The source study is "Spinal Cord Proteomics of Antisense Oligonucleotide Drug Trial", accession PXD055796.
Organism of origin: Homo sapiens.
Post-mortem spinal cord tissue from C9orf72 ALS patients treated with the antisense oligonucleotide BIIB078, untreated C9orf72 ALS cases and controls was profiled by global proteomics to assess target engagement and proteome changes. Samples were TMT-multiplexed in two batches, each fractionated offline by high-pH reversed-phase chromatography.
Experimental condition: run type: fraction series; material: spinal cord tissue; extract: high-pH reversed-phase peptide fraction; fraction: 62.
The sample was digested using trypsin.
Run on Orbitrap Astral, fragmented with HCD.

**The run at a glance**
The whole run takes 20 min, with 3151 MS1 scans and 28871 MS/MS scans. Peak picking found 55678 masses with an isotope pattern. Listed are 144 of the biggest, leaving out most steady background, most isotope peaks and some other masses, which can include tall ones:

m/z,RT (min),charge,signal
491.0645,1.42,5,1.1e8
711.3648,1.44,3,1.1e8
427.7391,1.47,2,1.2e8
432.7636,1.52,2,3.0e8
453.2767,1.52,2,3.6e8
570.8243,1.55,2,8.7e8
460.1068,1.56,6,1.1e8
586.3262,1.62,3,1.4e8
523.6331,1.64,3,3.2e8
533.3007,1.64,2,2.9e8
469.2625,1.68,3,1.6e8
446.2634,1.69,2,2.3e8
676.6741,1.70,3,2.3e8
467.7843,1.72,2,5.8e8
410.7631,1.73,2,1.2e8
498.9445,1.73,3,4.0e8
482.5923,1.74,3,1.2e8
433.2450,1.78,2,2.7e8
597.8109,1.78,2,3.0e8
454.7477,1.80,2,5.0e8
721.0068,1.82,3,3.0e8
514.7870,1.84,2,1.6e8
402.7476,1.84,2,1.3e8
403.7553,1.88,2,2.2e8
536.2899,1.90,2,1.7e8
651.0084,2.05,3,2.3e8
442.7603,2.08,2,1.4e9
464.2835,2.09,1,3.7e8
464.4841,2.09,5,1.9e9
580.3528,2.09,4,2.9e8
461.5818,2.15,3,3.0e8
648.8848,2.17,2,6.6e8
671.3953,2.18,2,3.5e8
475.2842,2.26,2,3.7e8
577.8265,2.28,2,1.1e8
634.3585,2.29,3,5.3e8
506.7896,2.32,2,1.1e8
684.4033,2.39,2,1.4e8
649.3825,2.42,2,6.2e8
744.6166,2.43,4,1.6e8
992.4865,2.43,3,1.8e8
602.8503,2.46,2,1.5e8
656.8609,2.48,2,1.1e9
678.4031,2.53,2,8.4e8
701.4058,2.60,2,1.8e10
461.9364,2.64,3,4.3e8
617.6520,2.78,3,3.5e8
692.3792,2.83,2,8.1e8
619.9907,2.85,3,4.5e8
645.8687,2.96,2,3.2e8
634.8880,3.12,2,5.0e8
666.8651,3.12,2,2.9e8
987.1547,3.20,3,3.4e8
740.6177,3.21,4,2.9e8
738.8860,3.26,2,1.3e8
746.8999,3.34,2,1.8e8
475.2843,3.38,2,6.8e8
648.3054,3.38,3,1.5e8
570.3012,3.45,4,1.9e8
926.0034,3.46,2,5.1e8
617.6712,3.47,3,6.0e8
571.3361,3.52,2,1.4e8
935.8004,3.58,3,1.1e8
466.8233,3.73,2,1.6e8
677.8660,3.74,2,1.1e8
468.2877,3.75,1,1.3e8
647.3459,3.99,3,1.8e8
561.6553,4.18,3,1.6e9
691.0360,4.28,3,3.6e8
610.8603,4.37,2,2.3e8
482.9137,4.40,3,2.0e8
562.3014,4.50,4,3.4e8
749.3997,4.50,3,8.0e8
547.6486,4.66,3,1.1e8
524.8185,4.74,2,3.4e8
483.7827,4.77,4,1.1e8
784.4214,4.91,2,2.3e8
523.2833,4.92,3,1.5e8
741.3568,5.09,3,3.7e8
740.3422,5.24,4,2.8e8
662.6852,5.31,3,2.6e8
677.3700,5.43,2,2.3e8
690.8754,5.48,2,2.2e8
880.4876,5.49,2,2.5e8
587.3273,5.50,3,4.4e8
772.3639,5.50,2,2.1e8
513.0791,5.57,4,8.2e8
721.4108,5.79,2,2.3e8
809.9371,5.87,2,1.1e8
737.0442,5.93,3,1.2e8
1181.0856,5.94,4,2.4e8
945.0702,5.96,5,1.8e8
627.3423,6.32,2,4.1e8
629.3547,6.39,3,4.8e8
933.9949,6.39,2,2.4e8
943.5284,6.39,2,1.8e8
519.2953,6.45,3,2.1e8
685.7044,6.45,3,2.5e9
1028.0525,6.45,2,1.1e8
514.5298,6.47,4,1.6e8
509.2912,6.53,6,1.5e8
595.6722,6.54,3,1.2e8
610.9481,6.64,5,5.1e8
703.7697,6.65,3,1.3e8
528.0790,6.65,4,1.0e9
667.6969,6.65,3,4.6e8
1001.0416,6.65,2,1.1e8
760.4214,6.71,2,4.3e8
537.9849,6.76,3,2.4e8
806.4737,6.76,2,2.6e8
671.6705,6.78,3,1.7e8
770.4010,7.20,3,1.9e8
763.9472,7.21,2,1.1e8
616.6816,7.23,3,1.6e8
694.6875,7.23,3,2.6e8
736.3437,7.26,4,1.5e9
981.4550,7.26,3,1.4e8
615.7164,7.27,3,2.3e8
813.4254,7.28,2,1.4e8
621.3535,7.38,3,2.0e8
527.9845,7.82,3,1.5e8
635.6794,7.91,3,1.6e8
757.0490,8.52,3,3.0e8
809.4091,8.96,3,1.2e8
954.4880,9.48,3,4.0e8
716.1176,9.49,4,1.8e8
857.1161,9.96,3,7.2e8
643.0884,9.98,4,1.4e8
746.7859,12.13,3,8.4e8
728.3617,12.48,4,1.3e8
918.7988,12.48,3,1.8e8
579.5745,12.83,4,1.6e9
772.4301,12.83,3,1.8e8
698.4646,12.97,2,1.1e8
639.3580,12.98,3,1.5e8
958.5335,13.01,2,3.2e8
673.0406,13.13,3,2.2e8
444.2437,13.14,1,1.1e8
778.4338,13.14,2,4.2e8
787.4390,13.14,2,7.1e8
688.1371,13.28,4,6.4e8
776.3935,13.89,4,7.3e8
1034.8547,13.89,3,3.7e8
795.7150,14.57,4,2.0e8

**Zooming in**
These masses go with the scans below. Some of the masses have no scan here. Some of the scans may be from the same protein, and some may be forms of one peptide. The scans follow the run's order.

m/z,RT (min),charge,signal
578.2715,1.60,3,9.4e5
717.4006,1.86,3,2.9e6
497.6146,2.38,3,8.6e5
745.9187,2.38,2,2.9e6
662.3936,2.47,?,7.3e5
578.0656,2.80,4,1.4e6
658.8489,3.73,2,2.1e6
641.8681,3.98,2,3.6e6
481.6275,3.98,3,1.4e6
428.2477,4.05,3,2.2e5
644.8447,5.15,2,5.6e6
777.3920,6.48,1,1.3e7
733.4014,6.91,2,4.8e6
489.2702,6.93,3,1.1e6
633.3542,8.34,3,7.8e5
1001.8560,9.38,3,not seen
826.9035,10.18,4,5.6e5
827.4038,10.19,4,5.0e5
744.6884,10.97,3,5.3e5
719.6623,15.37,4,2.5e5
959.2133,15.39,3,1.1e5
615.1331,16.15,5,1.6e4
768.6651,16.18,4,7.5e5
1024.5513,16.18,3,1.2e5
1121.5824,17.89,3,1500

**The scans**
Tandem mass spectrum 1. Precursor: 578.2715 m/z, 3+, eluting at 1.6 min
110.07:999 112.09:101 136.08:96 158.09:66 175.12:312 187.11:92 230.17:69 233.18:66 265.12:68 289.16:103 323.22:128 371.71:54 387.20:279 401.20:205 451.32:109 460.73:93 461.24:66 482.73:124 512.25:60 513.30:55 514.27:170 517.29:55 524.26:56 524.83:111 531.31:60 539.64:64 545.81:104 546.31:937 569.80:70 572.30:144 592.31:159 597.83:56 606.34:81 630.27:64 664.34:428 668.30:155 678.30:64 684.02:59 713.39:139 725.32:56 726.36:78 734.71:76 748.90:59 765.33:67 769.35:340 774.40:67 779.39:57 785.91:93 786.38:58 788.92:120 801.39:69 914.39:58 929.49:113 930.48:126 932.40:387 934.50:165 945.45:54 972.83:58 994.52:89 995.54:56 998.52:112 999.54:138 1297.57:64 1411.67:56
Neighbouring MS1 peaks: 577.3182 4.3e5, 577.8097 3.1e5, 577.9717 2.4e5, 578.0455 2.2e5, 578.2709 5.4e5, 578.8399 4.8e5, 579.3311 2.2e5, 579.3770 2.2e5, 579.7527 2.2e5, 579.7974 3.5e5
What each peak is:
| m/z | ion |
|---|---|
| 110.07 | imm(H) |
| 664.34 | b4 |
| 932.40 | y7 |
| 769.35 | y6 |
| 175.12 | y1 |
| 401.20 | b5^2+ |
| 668.30 | y5 |
| 482.73 | b6^2+ |
| 289.16 | y2 |
| 112.09 | imm(R-NH3) |
| 136.08 | imm(Y) |
| 801.39 | b5 |
| 158.09 | y1-NH3 |
| 1297.57 | y11 |
| 914.39 | y7-H2O |
| 524.26 | b7-H2O^2+ |
Proposed peptide: [TMTpro]-MNGGHYTYSENR (99%)
From: Parkinson disease protein 7 (PARK7, Q99497)

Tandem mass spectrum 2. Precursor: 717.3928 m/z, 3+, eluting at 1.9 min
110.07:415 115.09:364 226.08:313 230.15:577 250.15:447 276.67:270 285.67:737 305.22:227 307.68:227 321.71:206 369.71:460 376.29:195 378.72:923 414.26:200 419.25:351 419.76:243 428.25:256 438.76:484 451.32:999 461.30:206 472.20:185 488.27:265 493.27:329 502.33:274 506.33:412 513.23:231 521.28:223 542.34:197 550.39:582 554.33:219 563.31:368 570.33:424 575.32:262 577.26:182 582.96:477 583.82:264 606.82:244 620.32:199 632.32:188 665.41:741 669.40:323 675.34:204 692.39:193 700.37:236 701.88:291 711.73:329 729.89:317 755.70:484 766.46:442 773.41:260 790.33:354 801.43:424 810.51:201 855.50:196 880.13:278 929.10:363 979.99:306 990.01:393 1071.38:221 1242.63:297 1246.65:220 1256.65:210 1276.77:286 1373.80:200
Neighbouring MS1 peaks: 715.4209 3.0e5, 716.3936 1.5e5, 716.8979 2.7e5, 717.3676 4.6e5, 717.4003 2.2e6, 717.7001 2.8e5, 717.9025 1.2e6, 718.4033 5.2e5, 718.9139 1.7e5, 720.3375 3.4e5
What each peak is:
| m/z | ion |
|---|---|
| 451.32 | y1 |
| 378.72 | b4^2+ |
| 665.41 | y3 |
| 285.67 | b2^2+ |
| 550.39 | y2 |
| 438.76 | y5-H2O^2+ |
| 369.71 | b4-H2O^2+ |
| 766.46 | y4 |
| 570.33 | b2 |
| 110.07 | imm(H) |
| 419.25 | b5-H2O^2+ |
| 711.73 | precursor-NH3^3+ |
| 669.40 | b3 |
| 276.67 | b2-H2O^2+ |
| 583.82 | y8^2+ |
| 428.25 | b5^2+ |
| 521.28 | b7^2+ |
| 1256.65 | b9 |
| 620.32 | b9-NH3^2+ |
| 542.34 | a2 |
| 855.50 | b5 |
Proposed peptide: [TMTpro]-HQVSVEGTNQTDVK[TMTpro] (99%)
From: Mediator of DNA damage checkpoint protein 1 (MDC1, Q14676)

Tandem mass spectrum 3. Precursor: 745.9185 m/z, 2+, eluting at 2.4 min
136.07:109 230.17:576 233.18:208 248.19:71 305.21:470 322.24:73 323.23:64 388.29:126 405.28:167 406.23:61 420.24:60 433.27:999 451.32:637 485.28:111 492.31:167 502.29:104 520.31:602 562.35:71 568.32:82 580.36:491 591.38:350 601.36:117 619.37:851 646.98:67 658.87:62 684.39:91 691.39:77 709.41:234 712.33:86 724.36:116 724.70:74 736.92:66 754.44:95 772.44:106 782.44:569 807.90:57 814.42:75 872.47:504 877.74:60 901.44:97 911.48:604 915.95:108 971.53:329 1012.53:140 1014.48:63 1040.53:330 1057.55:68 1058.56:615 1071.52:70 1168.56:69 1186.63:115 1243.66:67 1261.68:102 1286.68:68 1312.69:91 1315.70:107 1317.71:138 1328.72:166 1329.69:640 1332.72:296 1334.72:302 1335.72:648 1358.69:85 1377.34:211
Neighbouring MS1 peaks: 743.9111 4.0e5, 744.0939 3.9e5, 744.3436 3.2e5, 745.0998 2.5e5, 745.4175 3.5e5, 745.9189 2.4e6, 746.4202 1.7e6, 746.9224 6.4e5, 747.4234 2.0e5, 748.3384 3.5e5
What each peak is:
| m/z | ion |
|---|---|
| 433.27 | b1 |
| 619.37 | b3 |
| 451.32 | y1 |
| 1058.56 | y6 |
| 911.48 | b5 |
| 520.31 | b2 |
| 782.44 | b4 |
| 872.47 | y4 |
| 580.36 | y2 |
| 305.21 | intact tag |
| 591.38 | a3 |
| 1040.53 | b6 |
| 971.53 | y5 |
| 709.41 | y3 |
| 492.31 | a2 |
| 405.28 | a1 |
| 1012.53 | a6 |
| 601.36 | b3-H2O |
| 136.07 | imm(Y) |
| 502.29 | b2-H2O |
| 754.44 | a4 |
| 691.39 | y3-H2O |
| 562.35 | y2-H2O |
| 736.92 | precursor-H2O^2+ |
Proposed peptide: [TMTpro]-QSVYEEK[TMTpro] (99%)
From: Eukaryotic translation initiation factor 3 subunit A (EIF3A, Q14152)

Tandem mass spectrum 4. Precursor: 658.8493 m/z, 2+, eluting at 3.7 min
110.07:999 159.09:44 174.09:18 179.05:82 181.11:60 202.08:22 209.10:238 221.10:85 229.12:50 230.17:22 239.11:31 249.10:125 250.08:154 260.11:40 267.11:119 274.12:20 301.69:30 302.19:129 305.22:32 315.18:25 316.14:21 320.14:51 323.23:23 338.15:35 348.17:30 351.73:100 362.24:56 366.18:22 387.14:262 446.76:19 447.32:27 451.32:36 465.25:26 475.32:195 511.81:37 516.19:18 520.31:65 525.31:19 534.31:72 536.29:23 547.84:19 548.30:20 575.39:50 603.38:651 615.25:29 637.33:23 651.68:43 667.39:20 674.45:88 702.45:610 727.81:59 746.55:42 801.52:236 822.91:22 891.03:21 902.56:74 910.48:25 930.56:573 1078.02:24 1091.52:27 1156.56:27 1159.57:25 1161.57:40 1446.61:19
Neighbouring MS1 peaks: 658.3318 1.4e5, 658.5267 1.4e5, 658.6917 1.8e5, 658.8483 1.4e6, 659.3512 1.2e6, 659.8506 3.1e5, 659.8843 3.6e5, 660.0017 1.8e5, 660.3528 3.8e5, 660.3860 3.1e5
What each peak is:
| m/z | ion |
|---|---|
| 110.07 | imm(H) |
| 603.38 | b3 |
| 702.45 | b4 |
| 930.56 | b6 |
| 387.14 | y3 |
| 209.10 | internal-HA |
| 801.52 | b5 |
| 475.32 | b2 |
| 250.08 | y2 |
| 249.10 | internal-EH-H2O |
| 267.11 | internal-EH |
| 674.45 | a4 |
| 179.05 | y1 |
| 902.56 | a6 |
| 534.31 | b7^2+ |
| 181.11 | internal-HA-CO |
| 362.24 | b1 |
| 320.14 | internal-EHA-H2O |
| 229.12 | internal-VE |
| 575.39 | a3 |
| 338.15 | internal-EHA |
| 305.22 | intact tag |
| 239.11 | internal-EH-CO |
| 348.17 | internal-VEH-H2O |
| 615.25 | y5 |
| 447.32 | a2 |
| 465.25 | internal-VVEH |
| 366.18 | internal-VEH |
| 525.31 | b7-H2O^2+ |
| 516.19 | y4 |
Proposed peptide: [TMTpro]-GLQVVEHAC[Carbamidomethyl] (99%)
From: Methylmalonate-semialdehyde/malonate-semialdehyde dehydrogenase [acylating], mitochondrial (ALDH6A1, Q02252)

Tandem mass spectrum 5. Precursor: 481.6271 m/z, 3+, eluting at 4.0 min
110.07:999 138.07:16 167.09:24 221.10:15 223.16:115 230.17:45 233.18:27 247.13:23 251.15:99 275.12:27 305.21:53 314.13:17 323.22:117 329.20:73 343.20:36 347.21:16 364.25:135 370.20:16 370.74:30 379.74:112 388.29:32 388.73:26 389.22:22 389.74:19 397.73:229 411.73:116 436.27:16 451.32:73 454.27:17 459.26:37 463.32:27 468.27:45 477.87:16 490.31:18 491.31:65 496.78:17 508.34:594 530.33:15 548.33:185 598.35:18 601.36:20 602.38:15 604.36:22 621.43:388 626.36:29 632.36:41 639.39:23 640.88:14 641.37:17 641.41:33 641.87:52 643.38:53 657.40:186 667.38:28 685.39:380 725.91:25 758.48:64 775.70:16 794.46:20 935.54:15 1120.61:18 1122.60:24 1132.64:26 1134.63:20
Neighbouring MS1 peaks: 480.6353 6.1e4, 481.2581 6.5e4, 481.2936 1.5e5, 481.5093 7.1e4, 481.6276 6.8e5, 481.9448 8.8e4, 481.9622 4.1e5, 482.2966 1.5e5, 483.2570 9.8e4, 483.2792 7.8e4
What each peak is:
| m/z | ion |
|---|---|
| 508.34 | y2 |
| 621.43 | y3 |
| 451.32 | y1 |
| 491.31 | y2-NH3 |
| 305.21 | intact tag |
| 935.54 | b6 |
Proposed peptide: [TMTpro]-LSTDTLGK[TMTpro] (90%)
From: Hydrocephalus-inducing protein homolog (HYDIN, Q4G0P3)

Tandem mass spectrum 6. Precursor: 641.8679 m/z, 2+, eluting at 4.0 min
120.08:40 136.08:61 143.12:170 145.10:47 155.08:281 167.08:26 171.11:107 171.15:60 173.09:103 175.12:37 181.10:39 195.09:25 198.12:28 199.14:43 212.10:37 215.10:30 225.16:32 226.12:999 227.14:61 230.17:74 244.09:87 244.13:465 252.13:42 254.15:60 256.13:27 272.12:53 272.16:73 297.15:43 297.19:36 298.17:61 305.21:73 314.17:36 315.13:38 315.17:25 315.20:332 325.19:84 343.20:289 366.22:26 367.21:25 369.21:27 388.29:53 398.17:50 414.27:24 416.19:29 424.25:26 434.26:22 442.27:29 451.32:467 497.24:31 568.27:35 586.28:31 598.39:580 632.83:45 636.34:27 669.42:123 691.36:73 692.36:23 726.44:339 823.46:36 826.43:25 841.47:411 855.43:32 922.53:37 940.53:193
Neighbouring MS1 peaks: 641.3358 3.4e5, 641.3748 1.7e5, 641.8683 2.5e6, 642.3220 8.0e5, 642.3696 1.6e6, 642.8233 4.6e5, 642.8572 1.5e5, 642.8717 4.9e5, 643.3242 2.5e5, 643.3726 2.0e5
What each peak is:
| m/z | ion |
|---|---|
| 226.12 | b3-H2O |
| 598.39 | y2 |
| 451.32 | y1 |
| 244.13 | b3 |
| 841.47 | y5 |
| 726.44 | y4 |
| 315.20 | a4 |
| 343.20 | b4 |
| 155.08 | b2-H2O |
| 940.53 | y6 |
| 143.12 | internal-AV-CO |
| 669.42 | y3 |
| 171.11 | internal-AV |
| 173.09 | b2 |
| 244.09 | internal-DGA |
| 325.19 | b4-H2O |
| 305.21 | intact tag |
| 272.16 | internal-TAV |
| 254.15 | internal-TAV-H2O |
| 171.15 | internal-VV-CO |
| 272.12 | internal-VDG |
| 145.10 | a2 |
| 199.14 | internal-VV |
| 120.08 | imm(F) |
| 922.53 | y6-H2O |
| 314.17 | internal-VVD |
| 823.46 | y5-H2O |
| 215.10 | internal-VD |
| 442.27 | b5 |
| 424.25 | b5-H2O |
| 414.27 | a5 |
Proposed peptide: ATAVVDGAFK[TMTpro] (99%)
From: Peroxiredoxin-2 (PRDX2, P32119)

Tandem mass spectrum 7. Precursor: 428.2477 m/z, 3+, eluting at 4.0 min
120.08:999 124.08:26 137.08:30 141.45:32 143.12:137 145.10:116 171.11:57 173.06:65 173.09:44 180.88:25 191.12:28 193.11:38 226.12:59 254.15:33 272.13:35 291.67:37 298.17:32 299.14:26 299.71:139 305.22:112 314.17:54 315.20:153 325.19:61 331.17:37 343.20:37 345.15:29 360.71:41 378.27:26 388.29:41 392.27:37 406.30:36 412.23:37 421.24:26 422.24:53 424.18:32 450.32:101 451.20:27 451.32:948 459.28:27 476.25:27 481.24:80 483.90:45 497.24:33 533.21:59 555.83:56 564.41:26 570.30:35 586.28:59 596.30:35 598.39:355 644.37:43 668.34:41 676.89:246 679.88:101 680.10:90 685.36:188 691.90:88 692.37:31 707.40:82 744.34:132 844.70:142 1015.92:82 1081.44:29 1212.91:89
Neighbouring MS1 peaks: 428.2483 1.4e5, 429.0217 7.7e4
The same neutral mass as scan 6, in a different charge state and at about the same time. Shared peaks include that scan's b2, b4, y1 and y2.
What each peak is:
| m/z | ion |
|---|---|
| 120.08 | imm(F) |
| 451.32 | y1 |
| 598.39 | y2 |
| 685.36 | b8 |
| 315.20 | a4 |
| 143.12 | internal-AV-CO |
| 145.10 | a2 |
| 173.06 | internal-DG |
| 325.19 | b4-H2O |
| 226.12 | b3-H2O |
| 171.11 | internal-AV |
| 555.83 | y8^2+ |
| 314.17 | internal-VVD |
| 422.24 | precursor-H2O^3+ |
| 173.09 | b2 |
| 343.20 | b4 |
| 272.13 | internal-VDG |
| 596.30 | b7-H2O |
| 421.24 | y5^2+ |
Proposed peptide: ATAVVDGAFK[TMTpro] (98%)
From: Peroxiredoxin-2 (PRDX2, P32119)

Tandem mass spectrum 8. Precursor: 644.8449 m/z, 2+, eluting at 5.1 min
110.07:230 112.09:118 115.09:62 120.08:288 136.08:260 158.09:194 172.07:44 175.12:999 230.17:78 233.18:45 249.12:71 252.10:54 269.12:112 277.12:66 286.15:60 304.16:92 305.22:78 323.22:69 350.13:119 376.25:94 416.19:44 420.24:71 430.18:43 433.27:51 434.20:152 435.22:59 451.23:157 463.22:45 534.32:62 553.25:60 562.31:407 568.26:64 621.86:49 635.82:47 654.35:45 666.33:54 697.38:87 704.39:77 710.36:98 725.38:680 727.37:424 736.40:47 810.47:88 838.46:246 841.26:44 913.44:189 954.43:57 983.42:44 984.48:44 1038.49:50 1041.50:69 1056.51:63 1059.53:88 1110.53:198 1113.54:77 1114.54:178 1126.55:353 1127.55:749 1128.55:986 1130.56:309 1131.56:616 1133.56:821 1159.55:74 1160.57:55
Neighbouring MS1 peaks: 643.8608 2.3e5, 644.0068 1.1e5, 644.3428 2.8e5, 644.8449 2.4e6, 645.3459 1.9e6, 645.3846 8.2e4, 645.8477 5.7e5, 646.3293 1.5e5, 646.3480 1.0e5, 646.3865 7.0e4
What each peak is:
| m/z | ion |
|---|---|
| 175.12 | y1 |
| 725.38 | b4 |
| 727.37 | y5 |
| 562.31 | b3 |
| 120.08 | imm(F) |
| 136.08 | imm(Y) |
| 838.46 | b5 |
| 158.09 | y1-NH3 |
| 913.44 | y7 |
| 451.23 | y3 |
| 434.20 | y3-NH3 |
| 350.13 | internal-GEY |
| 112.09 | imm(R-NH3) |
| 710.36 | y5-NH3 |
| 376.25 | b1 |
| 304.16 | y2 |
| 810.47 | a5 |
| 697.38 | a4 |
| 534.32 | a3 |
| 286.15 | y2-H2O |
| 433.27 | b2 |
| 463.22 | internal-GEYI |
Proposed peptide: [TMTpro]-AGEYIFER (99%)
From: Methylmalonate-semialdehyde/malonate-semialdehyde dehydrogenase [acylating], mitochondrial (ALDH6A1, Q02252)

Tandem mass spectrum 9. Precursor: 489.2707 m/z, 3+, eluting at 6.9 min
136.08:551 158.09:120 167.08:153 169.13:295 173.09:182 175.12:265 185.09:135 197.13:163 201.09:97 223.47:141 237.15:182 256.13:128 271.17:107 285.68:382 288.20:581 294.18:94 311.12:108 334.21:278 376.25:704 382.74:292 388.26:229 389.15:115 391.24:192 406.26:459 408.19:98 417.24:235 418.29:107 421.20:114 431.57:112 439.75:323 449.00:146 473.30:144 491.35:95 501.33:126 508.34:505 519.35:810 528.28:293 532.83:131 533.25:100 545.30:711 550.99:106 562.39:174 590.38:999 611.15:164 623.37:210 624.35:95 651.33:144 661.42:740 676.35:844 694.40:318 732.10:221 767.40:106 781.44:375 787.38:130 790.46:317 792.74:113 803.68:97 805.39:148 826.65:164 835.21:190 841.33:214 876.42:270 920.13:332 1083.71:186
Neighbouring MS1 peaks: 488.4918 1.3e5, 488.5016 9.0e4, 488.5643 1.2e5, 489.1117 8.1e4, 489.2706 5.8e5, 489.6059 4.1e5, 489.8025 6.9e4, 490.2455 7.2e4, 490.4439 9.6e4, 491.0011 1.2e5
What each peak is:
| m/z | ion |
|---|---|
| 590.38 | b3 |
| 676.35 | y5 |
| 519.35 | b2 |
| 661.42 | b4 |
| 545.30 | y4 |
| 288.20 | y2 |
| 406.26 | b1 |
| 790.46 | b5 |
| 528.28 | y4-NH3 |
| 876.42 | y7 |
| 175.12 | y1 |
| 417.24 | y3 |
| 173.09 | internal-AE-CO |
| 562.39 | a3 |
| 805.39 | y6 |
| 787.38 | y6-H2O |
| 501.33 | b2-H2O |
| 158.09 | y1-NH3 |
| 271.17 | y2-NH3 |
| 201.09 | internal-AE |
| 491.35 | a2 |
Proposed peptide: [TMTpro]-TLAAEMQELR (99%)
From: Cell cycle and apoptosis regulator protein 2 (CCAR2, Q8N163)

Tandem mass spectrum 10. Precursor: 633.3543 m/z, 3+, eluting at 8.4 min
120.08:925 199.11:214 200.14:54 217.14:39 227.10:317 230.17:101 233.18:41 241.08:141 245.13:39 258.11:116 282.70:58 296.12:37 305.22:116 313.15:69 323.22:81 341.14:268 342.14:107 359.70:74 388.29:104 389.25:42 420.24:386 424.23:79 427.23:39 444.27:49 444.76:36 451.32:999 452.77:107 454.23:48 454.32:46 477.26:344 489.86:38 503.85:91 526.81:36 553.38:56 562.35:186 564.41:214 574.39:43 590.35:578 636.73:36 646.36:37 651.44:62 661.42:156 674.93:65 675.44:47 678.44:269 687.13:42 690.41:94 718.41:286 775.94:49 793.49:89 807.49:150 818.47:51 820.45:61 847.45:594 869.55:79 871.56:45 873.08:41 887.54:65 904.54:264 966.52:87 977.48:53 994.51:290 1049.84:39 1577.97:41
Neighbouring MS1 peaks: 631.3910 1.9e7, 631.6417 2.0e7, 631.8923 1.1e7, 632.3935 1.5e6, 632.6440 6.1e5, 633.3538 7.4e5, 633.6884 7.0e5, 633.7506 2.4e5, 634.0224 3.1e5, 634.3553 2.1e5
What each peak is:
| m/z | ion |
|---|---|
| 451.32 | y1 |
| 120.08 | imm(F) |
| 847.45 | b5 |
| 590.35 | b3 |
| 718.41 | b4 |
| 562.35 | a3 |
| 305.22 | intact tag |
| 690.41 | a4 |
Proposed peptide: [TMTpro]-VDAQEENFLPK[TMTpro] (80%); or [TMTpro]-VDAQEENFPLK[TMTpro] (5%)
From: Extracellular sulfatase Sulf-2 (SULF2, Q8IWU5), if the peptide is right

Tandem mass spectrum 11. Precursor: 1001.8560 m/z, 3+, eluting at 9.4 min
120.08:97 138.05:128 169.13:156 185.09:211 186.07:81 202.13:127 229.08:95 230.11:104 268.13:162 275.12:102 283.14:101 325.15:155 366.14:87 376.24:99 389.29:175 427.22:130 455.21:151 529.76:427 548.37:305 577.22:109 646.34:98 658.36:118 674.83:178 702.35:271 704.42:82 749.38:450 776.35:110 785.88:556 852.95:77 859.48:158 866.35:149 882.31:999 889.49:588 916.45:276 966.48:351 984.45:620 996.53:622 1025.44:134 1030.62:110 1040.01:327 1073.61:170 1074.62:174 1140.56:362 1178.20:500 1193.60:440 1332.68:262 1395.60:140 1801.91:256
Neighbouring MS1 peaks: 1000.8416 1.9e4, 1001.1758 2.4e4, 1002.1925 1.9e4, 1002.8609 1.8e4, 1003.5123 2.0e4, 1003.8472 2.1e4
What each peak is: none
Proposed peptide: no confident match

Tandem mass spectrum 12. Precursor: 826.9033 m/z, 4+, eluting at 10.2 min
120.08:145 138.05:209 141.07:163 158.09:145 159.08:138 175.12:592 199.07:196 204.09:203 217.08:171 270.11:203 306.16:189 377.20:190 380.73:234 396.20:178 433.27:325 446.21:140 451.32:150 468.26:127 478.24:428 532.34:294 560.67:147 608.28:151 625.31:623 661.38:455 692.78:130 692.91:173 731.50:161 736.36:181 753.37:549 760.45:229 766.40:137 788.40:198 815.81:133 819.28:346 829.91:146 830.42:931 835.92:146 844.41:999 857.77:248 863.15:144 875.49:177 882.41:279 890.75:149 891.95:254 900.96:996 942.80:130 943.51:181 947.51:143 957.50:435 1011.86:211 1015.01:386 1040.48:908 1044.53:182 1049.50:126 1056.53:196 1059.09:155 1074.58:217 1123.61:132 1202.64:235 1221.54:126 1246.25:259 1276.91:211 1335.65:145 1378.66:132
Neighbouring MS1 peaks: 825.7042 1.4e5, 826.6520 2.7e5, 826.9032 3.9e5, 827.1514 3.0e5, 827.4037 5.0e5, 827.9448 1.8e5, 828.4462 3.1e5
What each peak is:
| m/z | ion |
|---|---|
| 1040.48 | y9 |
| 625.31 | y5 |
| 175.12 | y1 |
| 753.37 | y6 |
| 661.38 | b3 |
| 478.24 | y4 |
| 433.27 | b1 |
| 532.34 | b2 |
| 882.41 | y7 |
| 1202.64 | b8 |
| 760.45 | b4 |
| 1074.58 | b7 |
| 377.20 | y3 |
| 306.16 | y2 |
| 736.36 | y6-NH3 |
| 875.49 | b5 |
| 608.28 | y5-NH3 |
| 120.08 | imm(F) |
| 158.09 | y1-NH3 |
Proposed peptide: [TMTpro]-QVEVDAQQC[Carbamidomethyl]M[Oxidation]LEILDTAGTEQFTAMR (90%)
From: Ras-related protein Rap-1b (RAP1B, P61224) (or a close relative)

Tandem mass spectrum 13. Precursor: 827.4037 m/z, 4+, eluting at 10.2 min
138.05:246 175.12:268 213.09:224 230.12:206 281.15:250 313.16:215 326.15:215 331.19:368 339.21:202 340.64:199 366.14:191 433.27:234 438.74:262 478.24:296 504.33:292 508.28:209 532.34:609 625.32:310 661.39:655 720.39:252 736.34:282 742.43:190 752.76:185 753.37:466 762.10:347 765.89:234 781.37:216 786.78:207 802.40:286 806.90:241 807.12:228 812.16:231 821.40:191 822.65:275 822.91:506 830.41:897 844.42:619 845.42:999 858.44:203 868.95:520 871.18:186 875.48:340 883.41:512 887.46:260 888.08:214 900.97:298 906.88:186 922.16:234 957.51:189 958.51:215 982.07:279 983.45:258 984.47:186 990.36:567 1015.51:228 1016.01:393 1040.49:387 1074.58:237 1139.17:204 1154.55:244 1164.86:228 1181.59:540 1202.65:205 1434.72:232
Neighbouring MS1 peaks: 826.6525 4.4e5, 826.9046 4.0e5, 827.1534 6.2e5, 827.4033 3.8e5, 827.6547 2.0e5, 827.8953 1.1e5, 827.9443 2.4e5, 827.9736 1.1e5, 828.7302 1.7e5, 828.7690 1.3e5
What each peak is:
| m/z | ion |
|---|---|
| 661.39 | b3 |
| 532.34 | b2 |
| 753.37 | y6 |
| 1040.49 | y9 |
| 875.48 | b5 |
| 625.32 | y5 |
| 478.24 | y4 |
| 736.34 | y6-NH3 |
| 822.65 | precursor-NH3^4+ |
| 175.12 | y1 |
| 983.45 | y8 |
| 1074.58 | b7 |
| 433.27 | b1 |
| 313.16 | y5^2+ |
| 1202.65 | b8 |
| 858.44 | b5-NH3 |
| 742.43 | b4-H2O |
Proposed peptide: [TMTpro]-QVEVDAQQC[Carbamidomethyl]M[Oxidation]LEILDTAGTEQFTAMR isolated at M+2 (90%)
From: Ras-related protein Rap-1b (RAP1B, P61224) (or a close relative)

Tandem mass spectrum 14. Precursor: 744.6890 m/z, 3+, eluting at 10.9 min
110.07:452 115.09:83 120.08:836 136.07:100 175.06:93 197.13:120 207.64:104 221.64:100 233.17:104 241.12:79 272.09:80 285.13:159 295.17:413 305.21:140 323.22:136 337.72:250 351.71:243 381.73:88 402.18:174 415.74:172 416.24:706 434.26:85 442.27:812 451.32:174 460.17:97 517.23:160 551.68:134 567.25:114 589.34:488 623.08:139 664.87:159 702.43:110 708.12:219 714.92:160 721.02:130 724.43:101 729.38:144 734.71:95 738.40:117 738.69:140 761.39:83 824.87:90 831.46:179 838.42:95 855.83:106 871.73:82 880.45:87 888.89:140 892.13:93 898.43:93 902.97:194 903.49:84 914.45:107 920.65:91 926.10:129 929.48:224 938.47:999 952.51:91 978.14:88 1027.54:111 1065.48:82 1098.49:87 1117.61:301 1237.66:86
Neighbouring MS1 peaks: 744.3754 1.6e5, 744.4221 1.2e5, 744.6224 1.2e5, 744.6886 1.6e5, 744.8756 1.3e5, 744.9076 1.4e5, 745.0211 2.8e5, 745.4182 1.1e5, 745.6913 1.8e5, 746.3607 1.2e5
What each peak is: none
Proposed peptide: unassigned

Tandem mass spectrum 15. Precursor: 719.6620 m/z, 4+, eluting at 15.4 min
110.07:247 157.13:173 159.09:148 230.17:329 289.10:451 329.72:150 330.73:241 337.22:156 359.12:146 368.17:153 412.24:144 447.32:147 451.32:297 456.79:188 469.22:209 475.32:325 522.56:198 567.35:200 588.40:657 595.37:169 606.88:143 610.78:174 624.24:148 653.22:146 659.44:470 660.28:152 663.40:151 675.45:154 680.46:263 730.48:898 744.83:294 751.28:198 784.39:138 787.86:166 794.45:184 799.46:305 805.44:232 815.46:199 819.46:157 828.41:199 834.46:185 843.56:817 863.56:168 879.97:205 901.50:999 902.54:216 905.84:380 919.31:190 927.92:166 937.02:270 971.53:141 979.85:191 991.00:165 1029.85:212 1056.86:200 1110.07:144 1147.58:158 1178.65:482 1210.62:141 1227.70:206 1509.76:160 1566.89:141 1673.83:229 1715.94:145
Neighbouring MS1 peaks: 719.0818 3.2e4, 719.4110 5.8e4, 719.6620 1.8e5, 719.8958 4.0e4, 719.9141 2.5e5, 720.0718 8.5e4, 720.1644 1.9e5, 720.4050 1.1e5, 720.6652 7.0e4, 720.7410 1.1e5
What each peak is:
| m/z | ion |
|---|---|
| 901.50 | y15^2+ |
| 730.48 | b5 |
| 843.56 | b6 |
| 588.40 | b3 |
| 1178.65 | y8 |
| 659.44 | b4 |
| 289.10 | internal-C[Carbamidomethyl]AG |
| 475.32 | b2 |
| 799.46 | y5 |
| 451.32 | y1 |
| 937.02 | y16^2+ |
| 110.07 | imm(H) |
| 567.35 | internal-PTALLA |
| 815.46 | y13-H2O^2+ |
| 595.37 | y3 |
| 447.32 | a2 |
Proposed peptide: [TMTpro]-GLIAAIC[Carbamidomethyl]AGPTALLAHEIGFGSK[TMTpro] (99%)
From: Parkinson disease protein 7 (PARK7, Q99497)

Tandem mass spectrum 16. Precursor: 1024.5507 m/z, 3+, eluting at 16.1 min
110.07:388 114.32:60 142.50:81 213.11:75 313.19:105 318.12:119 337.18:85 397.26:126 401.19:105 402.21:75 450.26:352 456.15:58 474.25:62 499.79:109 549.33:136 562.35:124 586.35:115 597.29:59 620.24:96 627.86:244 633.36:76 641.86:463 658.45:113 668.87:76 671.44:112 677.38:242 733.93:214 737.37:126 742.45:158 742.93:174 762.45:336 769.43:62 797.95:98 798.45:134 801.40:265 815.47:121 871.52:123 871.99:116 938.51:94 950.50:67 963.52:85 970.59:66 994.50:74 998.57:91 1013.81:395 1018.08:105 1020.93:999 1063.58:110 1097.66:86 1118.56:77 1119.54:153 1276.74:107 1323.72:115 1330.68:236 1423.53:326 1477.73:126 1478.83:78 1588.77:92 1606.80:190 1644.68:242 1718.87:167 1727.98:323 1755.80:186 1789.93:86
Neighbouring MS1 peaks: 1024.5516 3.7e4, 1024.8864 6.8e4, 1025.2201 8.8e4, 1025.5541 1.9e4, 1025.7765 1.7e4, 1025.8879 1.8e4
What each peak is:
| m/z | ion |
|---|---|
| 641.86 | b9^2+ |
| 110.07 | imm(H) |
| 450.26 | b5^2+ |
| 762.45 | b4 |
| 801.40 | y8 |
| 677.38 | b10^2+ |
| 1330.68 | y13 |
| 733.93 | b11^2+ |
| 1718.87 | y16 |
| 549.33 | b7^2+ |
| 798.45 | b12^2+ iso1 |
| 1477.73 | y14 |
| 318.12 | y2-NH3 |
| 499.79 | b6^2+ |
| 1276.74 | b21^2+ |
| 313.19 | internal-QAI |
| 797.95 | b12^2+ |
| 1588.77 | y15-NH3 |
| 998.57 | b6 |
| 1097.66 | b7 |
| 1789.93 | y17 |
| 668.87 | b10-NH3^2+ |
| 633.36 | b9-NH3^2+ |
| 950.50 | y18-H2O^2+ |
| 970.59 | a6 |
Proposed peptide: [TMTpro]-VVVC[Carbamidomethyl]HVVGQAIQFLVSETPALGAGC[Carbamidomethyl]R (90%)
From: C2 domain-containing protein 2 (C2CD2, Q9Y426)

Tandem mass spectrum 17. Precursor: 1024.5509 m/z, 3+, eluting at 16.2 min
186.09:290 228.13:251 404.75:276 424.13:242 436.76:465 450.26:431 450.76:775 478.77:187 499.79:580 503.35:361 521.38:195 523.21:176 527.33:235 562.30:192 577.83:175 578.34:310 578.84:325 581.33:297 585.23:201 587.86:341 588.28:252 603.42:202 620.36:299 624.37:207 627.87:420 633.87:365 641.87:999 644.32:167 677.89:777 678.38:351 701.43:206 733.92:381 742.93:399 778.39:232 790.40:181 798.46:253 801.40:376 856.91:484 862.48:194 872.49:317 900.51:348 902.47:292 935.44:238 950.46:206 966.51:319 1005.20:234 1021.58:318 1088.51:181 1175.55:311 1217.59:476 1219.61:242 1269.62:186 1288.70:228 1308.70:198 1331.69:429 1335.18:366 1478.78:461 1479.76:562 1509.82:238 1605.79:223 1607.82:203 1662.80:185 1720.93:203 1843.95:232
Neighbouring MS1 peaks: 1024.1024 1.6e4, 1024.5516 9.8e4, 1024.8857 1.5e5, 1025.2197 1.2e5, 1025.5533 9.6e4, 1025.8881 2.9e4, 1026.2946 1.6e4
The same precursor as scan 16 and at about the same time. Recurring here: scan 16's b5^2+, b6^2+, b9^2+, b11^2+ and y8.
What each peak is:
| m/z | ion |
|---|---|
| 641.87 | b9^2+ |
| 499.79 | b6^2+ |
| 1217.59 | y12 |
| 450.26 | b5^2+ |
| 733.92 | b11^2+ |
| 801.40 | y8 |
| 503.35 | b2 |
| 902.47 | y9 |
| 186.09 | internal-GAG |
| 1605.79 | y15 |
| 862.48 | b13-H2O^2+ |
| 577.83 | b8^2+ |
Proposed peptide: [TMTpro]-VVVC[Carbamidomethyl]HVVGQAIQFLVSETPALGAGC[Carbamidomethyl]R (90%)
From: C2 domain-containing protein 2 (C2CD2, Q9Y426)

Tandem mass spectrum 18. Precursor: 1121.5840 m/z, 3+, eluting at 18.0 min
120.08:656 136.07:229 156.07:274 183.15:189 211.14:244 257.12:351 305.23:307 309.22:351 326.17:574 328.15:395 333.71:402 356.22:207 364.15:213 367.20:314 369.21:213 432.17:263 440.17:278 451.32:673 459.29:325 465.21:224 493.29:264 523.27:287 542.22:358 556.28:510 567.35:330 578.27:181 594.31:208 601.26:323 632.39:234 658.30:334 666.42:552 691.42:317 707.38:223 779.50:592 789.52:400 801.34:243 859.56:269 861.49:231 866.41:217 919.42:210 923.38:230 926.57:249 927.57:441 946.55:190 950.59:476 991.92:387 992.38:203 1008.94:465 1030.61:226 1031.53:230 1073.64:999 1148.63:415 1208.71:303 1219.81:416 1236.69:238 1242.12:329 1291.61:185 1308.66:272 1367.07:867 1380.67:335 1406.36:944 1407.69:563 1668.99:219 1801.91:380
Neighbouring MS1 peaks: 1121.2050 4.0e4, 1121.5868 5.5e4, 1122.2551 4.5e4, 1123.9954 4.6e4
What each peak is:
| m/z | ion |
|---|---|
| 1073.64 | b6 |
| 120.08 | imm(F) |
| 779.50 | b4 |
| 666.42 | b3 |
| 328.15 | internal-PTE |
| 1801.91 | y15 |
| 567.35 | b2 |
| 1208.71 | a7 |
| 523.27 | y4 |
| 926.57 | b5 |
| 1236.69 | b7 |
| 136.07 | imm(Y) |
| 707.38 | y6 |
| 364.15 | internal-DFT |
| 594.31 | y5 |
Proposed peptide: [TMTpro]-YVVLFFYPLDFTFVC[Carbamidomethyl]PTEIIAFSNR (90%)
From: Peroxiredoxin-2 (PRDX2, P32119)

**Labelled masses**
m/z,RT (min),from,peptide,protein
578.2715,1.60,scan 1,[TMTpro]-MNGGHYTYSENR,PARK7
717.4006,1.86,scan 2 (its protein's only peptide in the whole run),[TMTpro]-HQVSVEGTNQTDVK[TMTpro],MDC1 (rests on one peptide)
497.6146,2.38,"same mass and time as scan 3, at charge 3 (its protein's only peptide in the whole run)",[TMTpro]-QSVYEEK[TMTpro],EIF3A (rests on one peptide)
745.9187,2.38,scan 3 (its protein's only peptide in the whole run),[TMTpro]-QSVYEEK[TMTpro],EIF3A (rests on one peptide)
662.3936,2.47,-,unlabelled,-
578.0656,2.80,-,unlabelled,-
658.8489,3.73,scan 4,[TMTpro]-GLQVVEHAC[Carbamidomethyl],ALDH6A1
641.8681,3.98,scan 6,ATAVVDGAFK[TMTpro],PRDX2
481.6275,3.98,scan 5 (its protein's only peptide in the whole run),[TMTpro]-LSTDTLGK[TMTpro],HYDIN (rests on one peptide)
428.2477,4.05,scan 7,ATAVVDGAFK[TMTpro],PRDX2
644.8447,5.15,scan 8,[TMTpro]-AGEYIFER,ALDH6A1
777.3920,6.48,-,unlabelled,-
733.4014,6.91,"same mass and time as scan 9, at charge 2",[TMTpro]-TLAAEMQELR,CCAR2
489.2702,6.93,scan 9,[TMTpro]-TLAAEMQELR,CCAR2
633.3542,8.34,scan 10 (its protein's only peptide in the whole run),[TMTpro]-VDAQEENFLPK[TMTpro] (uncertain),"SULF2, if the peptide is right (rests on one peptide)"
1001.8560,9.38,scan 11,unlabelled,-
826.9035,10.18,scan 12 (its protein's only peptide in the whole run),[TMTpro]-QVEVDAQQC[Carbamidomethyl]M[Oxidation]LEILDTAGTEQFTAMR,RAP1B (or a close relative) (rests on one peptide)
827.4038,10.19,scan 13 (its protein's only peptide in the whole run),[TMTpro]-QVEVDAQQC[Carbamidomethyl]M[Oxidation]LEILDTAGTEQFTAMR isolated at M+2,RAP1B (or a close relative) (rests on one peptide)
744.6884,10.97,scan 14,unlabelled,-
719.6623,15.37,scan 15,[TMTpro]-GLIAAIC[Carbamidomethyl]AGPTALLAHEIGFGSK[TMTpro],PARK7
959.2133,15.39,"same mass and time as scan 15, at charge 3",[TMTpro]-GLIAAIC[Carbamidomethyl]AGPTALLAHEIGFGSK[TMTpro],PARK7
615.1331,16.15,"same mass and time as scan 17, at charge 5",[TMTpro]-VVVC[Carbamidomethyl]HVVGQAIQFLVSETPALGAGC[Carbamidomethyl]R,C2CD2
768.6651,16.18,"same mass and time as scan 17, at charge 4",[TMTpro]-VVVC[Carbamidomethyl]HVVGQAIQFLVSETPALGAGC[Carbamidomethyl]R,C2CD2
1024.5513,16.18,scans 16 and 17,[TMTpro]-VVVC[Carbamidomethyl]HVVGQAIQFLVSETPALGAGC[Carbamidomethyl]R,C2CD2
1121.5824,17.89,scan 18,[TMTpro]-YVVLFFYPLDFTFVC[Carbamidomethyl]PTEIIAFSNR,PRDX2

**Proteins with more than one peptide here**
- Scans 1 and 15: 2 peptides of Parkinson disease protein 7 (PARK7, Q99497). These scans cover residues 100-122 and 134-145 of its 189 residues.
- Scans 4 and 8: 2 peptides of Methylmalonate-semialdehyde/malonate-semialdehyde dehydrogenase [acylating], mitochondrial (ALDH6A1, Q02252). These scans cover residues 141-149 and 265-272 of its 535 residues.
- Scans 6, 7 and 18: 2 peptides of Peroxiredoxin-2 (PRDX2, P32119). These scans cover residues 17-26 and 37-61 of its 198 residues.